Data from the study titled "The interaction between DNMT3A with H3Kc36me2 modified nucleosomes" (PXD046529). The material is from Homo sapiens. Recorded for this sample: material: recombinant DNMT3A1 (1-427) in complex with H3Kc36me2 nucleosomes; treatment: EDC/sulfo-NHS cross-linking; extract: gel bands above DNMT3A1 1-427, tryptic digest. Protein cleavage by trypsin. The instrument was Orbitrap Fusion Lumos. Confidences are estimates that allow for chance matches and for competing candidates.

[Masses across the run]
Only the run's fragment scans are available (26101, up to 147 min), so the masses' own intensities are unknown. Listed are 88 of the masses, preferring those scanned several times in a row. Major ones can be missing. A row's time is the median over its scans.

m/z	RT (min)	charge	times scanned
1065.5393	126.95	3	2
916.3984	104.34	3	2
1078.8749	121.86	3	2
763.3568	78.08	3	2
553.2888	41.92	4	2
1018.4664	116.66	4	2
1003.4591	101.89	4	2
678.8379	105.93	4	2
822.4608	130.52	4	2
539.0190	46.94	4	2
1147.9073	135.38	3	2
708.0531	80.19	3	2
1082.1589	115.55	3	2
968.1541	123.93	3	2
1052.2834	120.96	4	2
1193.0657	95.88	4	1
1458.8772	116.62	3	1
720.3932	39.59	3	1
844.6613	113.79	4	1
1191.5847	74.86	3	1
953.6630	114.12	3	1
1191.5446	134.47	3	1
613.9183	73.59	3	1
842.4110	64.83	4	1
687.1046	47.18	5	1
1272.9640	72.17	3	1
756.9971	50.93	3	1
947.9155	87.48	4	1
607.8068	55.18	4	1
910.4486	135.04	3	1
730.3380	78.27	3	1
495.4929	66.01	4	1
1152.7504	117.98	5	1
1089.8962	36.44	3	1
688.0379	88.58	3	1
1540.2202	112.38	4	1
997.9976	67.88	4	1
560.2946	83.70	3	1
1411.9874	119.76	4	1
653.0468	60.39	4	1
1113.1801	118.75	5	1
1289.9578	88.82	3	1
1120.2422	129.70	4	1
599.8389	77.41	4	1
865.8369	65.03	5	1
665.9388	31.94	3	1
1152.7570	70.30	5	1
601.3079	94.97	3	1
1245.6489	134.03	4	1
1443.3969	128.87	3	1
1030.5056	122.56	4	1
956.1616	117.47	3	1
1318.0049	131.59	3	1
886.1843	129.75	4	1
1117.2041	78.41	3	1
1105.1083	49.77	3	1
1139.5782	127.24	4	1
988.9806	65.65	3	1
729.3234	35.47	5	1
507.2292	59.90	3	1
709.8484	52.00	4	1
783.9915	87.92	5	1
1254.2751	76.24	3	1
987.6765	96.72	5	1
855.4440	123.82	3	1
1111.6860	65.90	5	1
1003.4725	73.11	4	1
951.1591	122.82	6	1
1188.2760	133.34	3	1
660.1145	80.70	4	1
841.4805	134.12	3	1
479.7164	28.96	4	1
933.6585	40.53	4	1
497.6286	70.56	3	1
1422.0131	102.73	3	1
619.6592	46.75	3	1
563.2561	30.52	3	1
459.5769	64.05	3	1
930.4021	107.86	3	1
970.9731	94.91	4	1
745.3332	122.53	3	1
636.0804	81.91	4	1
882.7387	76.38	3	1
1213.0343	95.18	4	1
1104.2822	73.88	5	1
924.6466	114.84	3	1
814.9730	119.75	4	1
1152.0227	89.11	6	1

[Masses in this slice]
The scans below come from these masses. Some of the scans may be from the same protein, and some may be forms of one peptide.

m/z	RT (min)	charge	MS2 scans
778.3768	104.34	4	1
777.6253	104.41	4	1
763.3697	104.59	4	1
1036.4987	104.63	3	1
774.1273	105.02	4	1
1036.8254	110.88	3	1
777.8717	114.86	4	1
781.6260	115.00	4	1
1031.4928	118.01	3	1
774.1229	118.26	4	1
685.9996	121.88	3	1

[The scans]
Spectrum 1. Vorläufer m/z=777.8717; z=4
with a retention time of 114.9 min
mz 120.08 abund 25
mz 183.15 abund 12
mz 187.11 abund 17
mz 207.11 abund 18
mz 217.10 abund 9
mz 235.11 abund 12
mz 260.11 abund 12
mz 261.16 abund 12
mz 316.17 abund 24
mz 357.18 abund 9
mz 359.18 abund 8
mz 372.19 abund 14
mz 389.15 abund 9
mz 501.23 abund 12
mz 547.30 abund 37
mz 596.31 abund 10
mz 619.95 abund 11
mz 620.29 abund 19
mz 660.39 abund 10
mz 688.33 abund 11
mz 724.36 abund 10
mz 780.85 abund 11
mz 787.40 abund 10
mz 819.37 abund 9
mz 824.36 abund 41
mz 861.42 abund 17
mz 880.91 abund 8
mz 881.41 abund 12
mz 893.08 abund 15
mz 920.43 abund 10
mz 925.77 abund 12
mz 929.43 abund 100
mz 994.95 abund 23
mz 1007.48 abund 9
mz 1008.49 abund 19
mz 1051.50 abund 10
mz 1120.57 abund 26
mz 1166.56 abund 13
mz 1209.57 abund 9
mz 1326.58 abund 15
Ions assigned:
261.16  y2 +NK
596.31  y5 +ATY
724.36  y6 +Q
861.42  y7 +H
1008.49  y8 +F
1166.56  y10 +SA
1326.58  y11 +C[Carbamidomethyl]
780.85  y13^2 +SF
824.36  y14^2 +S
880.91  y15^2 +L
929.43  y16^2 +P
619.95  y16^3
994.95  y17^2 +M
1051.50  y18^2 +L
925.77  y23^3
235.11  b2 +FS
1007.48  b8
1120.57  b9 +L
920.43  y16-H2O^2
217.10  b2-H2O
316.17  b3-H2O
207.11  a2
187.11  SV internal
260.11  VC[Carbamidomethyl] internal
359.18  VVC[Carbamidomethyl] internal
389.15  C[Carbamidomethyl]VE internal
120.08  immonium F
620.29  y16^3 isotope
881.41  y15^2 isotope
Shortlist:
- FSVVC[Carbamidomethyl]VEK[Carboxymethyl]LMPLSSFC[Carbamidomethyl]SAFHQATYNK | 0.70
Source protein: DNA (cytosine-5)-methyltransferase 3A (DNMT3A, Q9Y6K1), if the peptide is right

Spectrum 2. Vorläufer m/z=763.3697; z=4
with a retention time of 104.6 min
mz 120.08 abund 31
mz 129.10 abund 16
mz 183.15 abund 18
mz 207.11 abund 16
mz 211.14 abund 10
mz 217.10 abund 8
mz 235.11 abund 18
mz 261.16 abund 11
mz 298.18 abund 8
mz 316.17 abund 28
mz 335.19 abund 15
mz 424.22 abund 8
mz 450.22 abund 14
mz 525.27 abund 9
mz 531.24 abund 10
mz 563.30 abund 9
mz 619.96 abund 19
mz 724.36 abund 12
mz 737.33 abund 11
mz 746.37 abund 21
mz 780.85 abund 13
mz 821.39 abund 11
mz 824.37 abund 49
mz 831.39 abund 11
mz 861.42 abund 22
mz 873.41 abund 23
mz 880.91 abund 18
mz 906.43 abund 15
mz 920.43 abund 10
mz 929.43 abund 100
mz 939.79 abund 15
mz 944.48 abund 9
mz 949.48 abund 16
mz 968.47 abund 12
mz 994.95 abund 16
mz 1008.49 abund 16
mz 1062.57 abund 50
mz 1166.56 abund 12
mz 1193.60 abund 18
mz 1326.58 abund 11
Ions assigned:
261.16  y2 +NK
424.22  y3 +Y
525.27  y4 +T
724.36  y6 +QA
861.42  y7 +H
1008.49  y8 +F
1166.56  y10 +SA
1326.58  y11 +C[Carbamidomethyl]
737.33  y12^2 +F
780.85  y13^2 +S
824.37  y14^2 +S
880.91  y15^2 +L
929.43  y16^2 +P
619.96  y16^3
994.95  y17^2 +M
873.41  y22^3
906.43  y23^3 +V
968.47  y25^3 +SV
235.11  b2 +FS
821.39  b7
949.48  b8 +K
1062.57  b9 +L
1193.60  b10 +M
129.10  y1-H2O
920.43  y16-H2O^2
217.10  b2-H2O
316.17  b3-H2O
207.11  a2
183.15  PL-CO internal
211.14  PL internal
298.18  PLS internal
120.08  immonium F
Shortlist:
- FSVVC[Carbamidomethyl]VEKLMPLSSFC[Carbamidomethyl]SAFHQATYNK | 0.99
Source protein: DNA (cytosine-5)-methyltransferase 3A (DNMT3A, Q9Y6K1)

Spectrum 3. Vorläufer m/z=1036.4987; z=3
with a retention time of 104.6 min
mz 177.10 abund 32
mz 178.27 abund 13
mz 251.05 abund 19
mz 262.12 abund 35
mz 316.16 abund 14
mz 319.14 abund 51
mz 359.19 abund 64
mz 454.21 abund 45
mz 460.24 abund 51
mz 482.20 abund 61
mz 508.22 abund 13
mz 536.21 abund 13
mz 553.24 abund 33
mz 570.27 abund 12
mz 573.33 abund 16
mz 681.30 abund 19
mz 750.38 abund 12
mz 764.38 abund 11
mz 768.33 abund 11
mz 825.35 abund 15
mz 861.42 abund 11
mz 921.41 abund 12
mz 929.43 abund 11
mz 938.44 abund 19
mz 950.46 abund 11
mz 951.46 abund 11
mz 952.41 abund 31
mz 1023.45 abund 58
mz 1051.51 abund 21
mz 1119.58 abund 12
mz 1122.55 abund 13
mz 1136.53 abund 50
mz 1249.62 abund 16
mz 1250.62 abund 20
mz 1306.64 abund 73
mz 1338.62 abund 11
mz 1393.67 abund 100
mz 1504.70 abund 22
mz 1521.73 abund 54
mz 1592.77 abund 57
Ions assigned:
861.42  y7
929.43  y16^2
1051.51  y18^2 +LM
1119.58  b9
1250.62  b10 +M
1249.62  y21-NH3^2
316.16  b3-H2O
Shortlist:
- FSVVC[Carbamidomethyl]VEK[Carbamidomethyl]LMPLSSFC[Carbamidomethyl]SAFHQATYNK | 0.25
- FSVVC[Carbamidomethyl]VE[Carbamidomethyl]KLMPLSSFC[Carbamidomethyl]SAFHQATYNK | 0.10
The doubt is over which residue is modified.
Source protein: DNA (cytosine-5)-methyltransferase 3A (DNMT3A, Q9Y6K1), if the peptide is right

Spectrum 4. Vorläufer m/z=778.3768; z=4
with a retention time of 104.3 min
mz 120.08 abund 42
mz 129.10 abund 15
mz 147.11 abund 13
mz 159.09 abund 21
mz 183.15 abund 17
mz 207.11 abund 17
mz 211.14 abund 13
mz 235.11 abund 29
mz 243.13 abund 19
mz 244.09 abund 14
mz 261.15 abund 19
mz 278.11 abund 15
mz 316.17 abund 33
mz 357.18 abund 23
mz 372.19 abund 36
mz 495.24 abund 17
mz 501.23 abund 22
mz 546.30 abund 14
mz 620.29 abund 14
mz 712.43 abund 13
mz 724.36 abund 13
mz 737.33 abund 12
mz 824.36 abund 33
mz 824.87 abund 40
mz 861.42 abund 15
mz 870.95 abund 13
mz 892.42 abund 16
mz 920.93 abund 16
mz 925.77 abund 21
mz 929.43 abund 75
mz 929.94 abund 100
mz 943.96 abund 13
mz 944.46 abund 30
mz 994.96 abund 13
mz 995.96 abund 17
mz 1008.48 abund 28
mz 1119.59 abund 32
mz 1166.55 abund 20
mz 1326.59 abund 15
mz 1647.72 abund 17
Ions assigned:
147.11  y1 +K
261.15  y2 +N
724.36  y6
861.42  y7 +H
1008.48  y8 +F
1166.55  y10 +SA
1326.59  y11 +C[Carbamidomethyl]
737.33  y12^2 +F
1647.72  y14 +SS
824.36  y14^2
929.43  y16^2 +PL
925.77  y23^3
235.11  b2 +FS
129.10  y1-H2O
920.93  y16-NH3^2
316.17  b3-H2O
207.11  a2
183.15  PL-CO internal
211.14  PL internal
278.11  YN internal
120.08  immonium F
824.87  y14^2 isotope
929.94  y16^2 isotope
Shortlist:
- FSVVC[Carbamidomethyl]VEK[Acetyl]LM[Oxidation]PLSSFC[Carbamidomethyl]SAFHQATYNK picked at isotope +2 | 0.90
Source protein: DNA (cytosine-5)-methyltransferase 3A (DNMT3A, Q9Y6K1)

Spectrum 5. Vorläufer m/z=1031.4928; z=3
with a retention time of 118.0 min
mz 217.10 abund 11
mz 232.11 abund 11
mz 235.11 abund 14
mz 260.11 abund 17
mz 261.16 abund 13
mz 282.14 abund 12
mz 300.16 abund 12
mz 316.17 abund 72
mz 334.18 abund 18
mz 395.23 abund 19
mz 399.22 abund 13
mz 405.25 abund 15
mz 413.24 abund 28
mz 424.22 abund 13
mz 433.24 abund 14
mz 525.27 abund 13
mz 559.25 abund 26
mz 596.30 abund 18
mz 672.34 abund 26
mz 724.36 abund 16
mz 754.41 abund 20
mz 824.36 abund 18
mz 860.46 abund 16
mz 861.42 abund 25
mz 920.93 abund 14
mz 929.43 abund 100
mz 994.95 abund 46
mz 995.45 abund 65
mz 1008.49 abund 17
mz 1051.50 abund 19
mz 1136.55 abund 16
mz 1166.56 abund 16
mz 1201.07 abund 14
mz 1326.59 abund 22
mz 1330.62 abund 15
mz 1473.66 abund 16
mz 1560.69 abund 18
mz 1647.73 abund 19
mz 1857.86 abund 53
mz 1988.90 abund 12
Against scan 2, the neutral mass is about 42.01 Da heavier. Shared peaks include scan 2's y6, y7, y8, y10, y11, y14^2, y16^2 and y17^2.
Ions assigned:
261.16  y2 +NK
424.22  y3 +Y
525.27  y4 +T
596.30  y5 +A
724.36  y6 +Q
861.42  y7 +H
1008.49  y8 +F
1166.56  y10 +SA
1326.59  y11 +C[Carbamidomethyl]
1473.66  y12 +F
1560.69  y13 +S
1647.73  y14 +S
824.36  y14^2
1857.86  y16 +PL
929.43  y16^2
1988.90  y17 +M
994.95  y17^2
1051.50  y18^2 +L
1136.55  y19^2 +K[Acetyl]
1201.07  y20^2 +E
1330.62  y22^2 +C[Carbamidomethyl]V
235.11  b2 +FS
334.18  b3 +V
433.24  b4 +V
920.93  y16-NH3^2
217.10  b2-H2O
316.17  b3-H2O
405.25  a4
232.11  VC[Carbamidomethyl]-CO internal
260.11  VC[Carbamidomethyl] internal
282.14  EK[Acetyl]-H2O internal
300.16  EK[Acetyl] internal
395.23  EK[Acetyl]L-H2O internal
399.22  VEK[Acetyl] internal
413.24  EK[Acetyl]L internal
559.25  C[Carbamidomethyl]VEK[Acetyl] internal
995.45  y17^2 isotope
Shortlist:
- FSVVC[Carbamidomethyl]VEK[Acetyl]LMPLSSFC[Carbamidomethyl]SAFHQATYNK | 0.90
Source protein: DNA (cytosine-5)-methyltransferase 3A (DNMT3A, Q9Y6K1)

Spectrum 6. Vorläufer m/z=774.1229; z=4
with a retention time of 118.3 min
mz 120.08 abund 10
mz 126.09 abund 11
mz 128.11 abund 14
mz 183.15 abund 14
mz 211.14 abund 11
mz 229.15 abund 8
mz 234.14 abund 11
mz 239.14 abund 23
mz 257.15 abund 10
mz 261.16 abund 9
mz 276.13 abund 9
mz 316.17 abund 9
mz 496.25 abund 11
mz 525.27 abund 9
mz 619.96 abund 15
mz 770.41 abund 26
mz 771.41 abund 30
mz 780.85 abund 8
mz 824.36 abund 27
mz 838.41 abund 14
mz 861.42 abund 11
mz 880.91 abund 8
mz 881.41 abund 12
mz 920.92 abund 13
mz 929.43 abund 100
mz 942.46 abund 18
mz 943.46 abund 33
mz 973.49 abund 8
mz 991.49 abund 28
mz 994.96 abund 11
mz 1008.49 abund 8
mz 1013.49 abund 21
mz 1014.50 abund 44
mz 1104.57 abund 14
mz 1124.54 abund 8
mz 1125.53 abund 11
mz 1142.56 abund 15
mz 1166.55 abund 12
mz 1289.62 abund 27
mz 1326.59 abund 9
Ions assigned:
261.16  y2 +NK
525.27  y4 +TY
861.42  y7 +HQA
1008.49  y8 +F
1166.55  y10 +SA
1326.59  y11 +C[Carbamidomethyl]
780.85  y13^2 +SF
824.36  y14^2 +S
880.91  y15^2 +L
929.43  y16^2 +P
619.96  y16^3
994.96  y17^2 +M
991.49  b8
496.25  b8^2
1104.57  b9 +L
920.92  y16-NH3^2
316.17  b3-H2O
973.49  b8-H2O
183.15  PL-CO internal
211.14  PL internal
120.08  immonium F
126.09  immonium K(ac)-NH3
881.41  y15^2 isotope
Shortlist:
- FSVVC[Carbamidomethyl]VEK[Acetyl]LMPLSSFC[Carbamidomethyl]SAFHQATYNK picked at isotope +1 | 0.90
Source protein: DNA (cytosine-5)-methyltransferase 3A (DNMT3A, Q9Y6K1)

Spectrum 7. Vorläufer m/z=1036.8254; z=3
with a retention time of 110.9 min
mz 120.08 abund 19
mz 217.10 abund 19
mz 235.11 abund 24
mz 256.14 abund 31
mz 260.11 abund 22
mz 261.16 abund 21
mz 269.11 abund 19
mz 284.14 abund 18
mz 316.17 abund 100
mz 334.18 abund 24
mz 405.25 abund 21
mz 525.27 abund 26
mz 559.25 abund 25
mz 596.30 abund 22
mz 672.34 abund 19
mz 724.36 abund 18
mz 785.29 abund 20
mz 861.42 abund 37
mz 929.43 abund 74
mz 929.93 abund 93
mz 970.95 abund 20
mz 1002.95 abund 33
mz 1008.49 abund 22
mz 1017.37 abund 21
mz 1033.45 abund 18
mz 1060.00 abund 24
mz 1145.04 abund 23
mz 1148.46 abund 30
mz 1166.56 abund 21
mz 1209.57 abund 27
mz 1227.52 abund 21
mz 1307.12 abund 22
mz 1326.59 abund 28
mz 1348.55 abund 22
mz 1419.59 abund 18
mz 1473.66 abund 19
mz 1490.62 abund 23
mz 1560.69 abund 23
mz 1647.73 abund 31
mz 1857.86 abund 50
Against scan 5, the neutral mass is about 16.00 Da heavier. The peaks in common include scan 5's y8, y10, y11, y12, y13, y14, y16 and y16^2. Shifted by that mass, divided by the ion's charge: that scan's y17^2 to 1002.95.
Ions assigned:
261.16  y2 +NK
525.27  y4 +TY
596.30  y5 +A
724.36  y6 +Q
861.42  y7 +H
1008.49  y8 +F
1166.56  y10 +SA
1326.59  y11 +C[Carbamidomethyl]
1473.66  y12 +F
1560.69  y13 +S
1647.73  y14 +S
1857.86  y16 +PL
929.43  y16^2
1002.95  y17^2 +M[Oxidation]
235.11  b2 +FS
334.18  b3 +V
970.95  y17-CH4SO^2
217.10  b2-H2O
316.17  b3-H2O
260.11  VC[Carbamidomethyl] internal
559.25  C[Carbamidomethyl]VEK[Acetyl] internal
120.08  immonium F
929.93  y16^2 isotope
Shortlist:
- FSVVC[Carbamidomethyl]VEK[Acetyl]LM[Oxidation]PLSSFC[Carbamidomethyl]SAFHQATYNK | 0.90
Source protein: DNA (cytosine-5)-methyltransferase 3A (DNMT3A, Q9Y6K1)

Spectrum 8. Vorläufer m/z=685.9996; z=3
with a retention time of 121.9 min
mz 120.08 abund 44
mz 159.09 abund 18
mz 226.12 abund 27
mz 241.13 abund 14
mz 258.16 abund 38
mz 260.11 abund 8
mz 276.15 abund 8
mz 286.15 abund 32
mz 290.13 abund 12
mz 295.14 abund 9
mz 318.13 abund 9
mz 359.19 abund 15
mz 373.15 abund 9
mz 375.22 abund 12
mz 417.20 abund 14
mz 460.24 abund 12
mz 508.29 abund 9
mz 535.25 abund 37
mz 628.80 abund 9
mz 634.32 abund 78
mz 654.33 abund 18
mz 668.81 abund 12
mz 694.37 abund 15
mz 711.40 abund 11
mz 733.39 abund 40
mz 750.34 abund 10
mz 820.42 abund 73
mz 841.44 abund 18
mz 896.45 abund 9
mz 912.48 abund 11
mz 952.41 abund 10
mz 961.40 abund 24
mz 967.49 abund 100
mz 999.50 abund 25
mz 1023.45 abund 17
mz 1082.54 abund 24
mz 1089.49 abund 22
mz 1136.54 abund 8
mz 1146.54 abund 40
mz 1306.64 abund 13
Ions assigned:
276.15  y2 +EK
375.22  y3 +V
535.25  y4 +C[Carbamidomethyl]
634.32  y5 +V
733.39  y6 +V
820.42  y7 +S
967.49  y8 +F
1306.64  y12
286.15  b2 +WV
417.20  b3 +M
750.34  b5 +WF
961.40  b8 +GD[Dehydrated]G
1089.49  b9 +K
258.16  a2
260.11  VC[Carbamidomethyl] internal
290.13  MW-CO internal
318.13  MW internal
120.08  immonium F
159.09  immonium W
Shortlist:
- WVMWFGD[Dehydrated]GKFSVVC[Carbamidomethyl]VEK | 0.45
Source protein: DNA (cytosine-5)-methyltransferase 3A (DNMT3A, Q9Y6K1), if the peptide is right

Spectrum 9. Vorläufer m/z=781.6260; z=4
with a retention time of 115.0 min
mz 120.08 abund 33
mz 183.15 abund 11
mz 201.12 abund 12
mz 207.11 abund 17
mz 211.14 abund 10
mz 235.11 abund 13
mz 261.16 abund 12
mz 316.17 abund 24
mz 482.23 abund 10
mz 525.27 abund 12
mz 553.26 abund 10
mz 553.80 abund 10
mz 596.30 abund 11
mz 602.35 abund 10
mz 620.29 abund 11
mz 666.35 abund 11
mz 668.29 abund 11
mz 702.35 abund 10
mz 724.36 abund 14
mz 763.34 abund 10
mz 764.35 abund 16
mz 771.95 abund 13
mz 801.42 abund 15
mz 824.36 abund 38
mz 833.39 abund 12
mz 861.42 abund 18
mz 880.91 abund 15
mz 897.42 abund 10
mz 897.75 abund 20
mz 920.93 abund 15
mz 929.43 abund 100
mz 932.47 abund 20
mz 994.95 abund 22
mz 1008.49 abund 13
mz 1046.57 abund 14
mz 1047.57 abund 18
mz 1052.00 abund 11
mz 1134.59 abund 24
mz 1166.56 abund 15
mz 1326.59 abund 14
Relative to scan 7, the neutral mass is about 15.02 Da heavier. The peaks in common include that scan's y4, y5, y6, y7, y8, y10, y11 and y16^2.
Ions assigned:
261.16  y2 +NK
525.27  y4 +TY
596.30  y5 +A
724.36  y6 +Q
861.42  y7 +H
1008.49  y8 +F
1166.56  y10 +SA
1326.59  y11 +C[Carbamidomethyl]
824.36  y14^2 +SSF
880.91  y15^2 +L
929.43  y16^2 +P
897.75  y22^3
235.11  b2 +FS
920.93  y16-NH3^2
316.17  b3-H2O
207.11  a2
183.15  PL-CO internal
201.12  LS internal
211.14  PL internal
120.08  immonium F
Shortlist:
- FSVVC[Carbamidomethyl]VEK[Carbamidomethyl]LM[Oxidation]PLSSFC[Carbamidomethyl]SAFHQATYNK | 0.50
- FSVVC[Carbamidomethyl]VE[Carbamidomethyl]KLM[Oxidation]PLSSFC[Carbamidomethyl]SAFHQATYNK | 0.20
The doubt is over which residue is modified.
Source protein: DNA (cytosine-5)-methyltransferase 3A (DNMT3A, Q9Y6K1), if the peptide is right

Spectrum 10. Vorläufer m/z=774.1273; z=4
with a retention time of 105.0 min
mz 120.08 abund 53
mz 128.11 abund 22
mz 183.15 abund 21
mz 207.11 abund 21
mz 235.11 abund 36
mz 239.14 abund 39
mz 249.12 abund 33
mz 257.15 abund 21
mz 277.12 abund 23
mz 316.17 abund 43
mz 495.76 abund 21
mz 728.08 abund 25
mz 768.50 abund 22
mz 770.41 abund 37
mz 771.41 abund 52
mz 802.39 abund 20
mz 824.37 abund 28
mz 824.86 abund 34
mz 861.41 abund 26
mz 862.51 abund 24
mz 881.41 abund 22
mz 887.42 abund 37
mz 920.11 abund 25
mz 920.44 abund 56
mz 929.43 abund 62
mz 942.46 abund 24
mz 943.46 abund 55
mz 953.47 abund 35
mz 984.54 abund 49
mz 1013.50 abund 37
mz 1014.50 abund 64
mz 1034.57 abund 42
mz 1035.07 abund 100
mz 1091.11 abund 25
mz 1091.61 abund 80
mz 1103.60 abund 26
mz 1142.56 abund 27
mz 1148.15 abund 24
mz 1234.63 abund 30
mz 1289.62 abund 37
Ions assigned:
861.41  y7
824.37  y14^2
929.43  y16^2 +PL
887.42  y22^3
920.44  y23^3 +V
953.47  y24^3 +V
235.11  b2 +FS
316.17  b3-H2O
207.11  a2
120.08  immonium F
Shortlist:
- FSVVC[Carbamidomethyl]VEK[Acetyl]LMPLSSFC[Carbamidomethyl]SAFHQATYNK picked at isotope +1 | 0.60
Source protein: DNA (cytosine-5)-methyltransferase 3A (DNMT3A, Q9Y6K1), if the peptide is right

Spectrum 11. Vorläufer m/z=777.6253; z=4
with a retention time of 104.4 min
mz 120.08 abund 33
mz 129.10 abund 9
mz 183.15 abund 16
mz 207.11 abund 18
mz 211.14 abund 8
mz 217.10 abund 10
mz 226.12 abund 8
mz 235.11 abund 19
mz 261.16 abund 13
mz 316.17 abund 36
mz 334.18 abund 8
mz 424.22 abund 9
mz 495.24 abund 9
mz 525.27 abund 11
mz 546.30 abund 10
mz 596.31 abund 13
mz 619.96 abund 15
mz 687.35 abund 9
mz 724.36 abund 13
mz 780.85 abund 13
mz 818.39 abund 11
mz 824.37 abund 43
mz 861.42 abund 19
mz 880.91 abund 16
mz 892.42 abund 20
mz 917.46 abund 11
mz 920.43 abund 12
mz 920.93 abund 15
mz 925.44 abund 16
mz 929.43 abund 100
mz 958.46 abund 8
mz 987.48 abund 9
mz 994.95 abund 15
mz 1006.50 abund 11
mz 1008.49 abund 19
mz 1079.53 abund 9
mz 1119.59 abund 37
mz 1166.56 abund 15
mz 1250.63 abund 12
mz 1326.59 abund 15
Against scan 2, this peptide measures about 57.02 Da heavier. The peaks in common include scan 2's y10, y11, y13^2, y14^2, y15^2, y16^2, y16^3 and y17^2. Shifted by that mass, divided by the ion's charge: that scan's b8 to 1006.50, b9 to 1119.59, b10 to 1250.63, y22^3 to 892.42, y23^3 to 925.44.
Ions assigned:
261.16  y2 +NK
424.22  y3 +Y
525.27  y4 +T
596.31  y5 +A
724.36  y6 +Q
861.42  y7 +H
1008.49  y8 +F
1079.53  y9 +A
1166.56  y10 +S
1326.59  y11 +C[Carbamidomethyl]
780.85  y13^2 +SF
824.37  y14^2 +S
880.91  y15^2 +L
929.43  y16^2 +P
619.96  y16^3
994.95  y17^2 +M
892.42  y22^3
925.44  y23^3 +V
958.46  y24^3 +V
987.48  y25^3 +S
235.11  b2 +FS
334.18  b3 +V
1006.50  b8
1119.59  b9 +L
1250.63  b10 +M
129.10  y1-H2O
920.43  y16-H2O^2
920.93  y16-NH3^2
217.10  b2-H2O
316.17  b3-H2O
495.24  b8-NH3^2
207.11  a2
183.15  PL-CO internal
211.14  PL internal
120.08  immonium F
Shortlist:
- FSVVC[Carbamidomethyl]VEK[Carbamidomethyl]LMPLSSFC[Carbamidomethyl]SAFHQATYNK | 0.55
- FSVVC[Carbamidomethyl]VE[Carbamidomethyl]KLMPLSSFC[Carbamidomethyl]SAFHQATYNK | 0.20
The doubt is over which residue is modified.
Source protein: DNA (cytosine-5)-methyltransferase 3A (DNMT3A, Q9Y6K1), if the peptide is right

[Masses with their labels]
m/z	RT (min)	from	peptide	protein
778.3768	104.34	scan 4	FSVVC[Carbamidomethyl]VEK[Acetyl]LM[Oxidation]PLSSFC[Carbamidomethyl]SAFHQATYNK picked at isotope +2	DNMT3A
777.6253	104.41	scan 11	FSVVC[Carbamidomethyl]VEK[Carbamidomethyl]LMPLSSFC[Carbamidomethyl]SAFHQATYNK (uncertain)	DNMT3A, if the peptide is right
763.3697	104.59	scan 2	FSVVC[Carbamidomethyl]VEKLMPLSSFC[Carbamidomethyl]SAFHQATYNK	DNMT3A
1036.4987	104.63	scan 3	FSVVC[Carbamidomethyl]VEK[Carbamidomethyl]LMPLSSFC[Carbamidomethyl]SAFHQATYNK (only a guess)	DNMT3A, if the peptide is right
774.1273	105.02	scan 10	FSVVC[Carbamidomethyl]VEK[Acetyl]LMPLSSFC[Carbamidomethyl]SAFHQATYNK picked at isotope +1 (uncertain)	DNMT3A, if the peptide is right
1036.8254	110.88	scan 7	FSVVC[Carbamidomethyl]VEK[Acetyl]LM[Oxidation]PLSSFC[Carbamidomethyl]SAFHQATYNK	DNMT3A
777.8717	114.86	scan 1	FSVVC[Carbamidomethyl]VEK[Carboxymethyl]LMPLSSFC[Carbamidomethyl]SAFHQATYNK (uncertain)	DNMT3A, if the peptide is right
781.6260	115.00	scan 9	FSVVC[Carbamidomethyl]VEK[Carbamidomethyl]LM[Oxidation]PLSSFC[Carbamidomethyl]SAFHQATYNK (uncertain)	DNMT3A, if the peptide is right
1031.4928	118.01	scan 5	FSVVC[Carbamidomethyl]VEK[Acetyl]LMPLSSFC[Carbamidomethyl]SAFHQATYNK	DNMT3A
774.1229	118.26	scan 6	FSVVC[Carbamidomethyl]VEK[Acetyl]LMPLSSFC[Carbamidomethyl]SAFHQATYNK picked at isotope +1	DNMT3A
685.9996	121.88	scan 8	WVMWFGD[Dehydrated]GKFSVVC[Carbamidomethyl]VEK (only a guess)	DNMT3A, if the peptide is right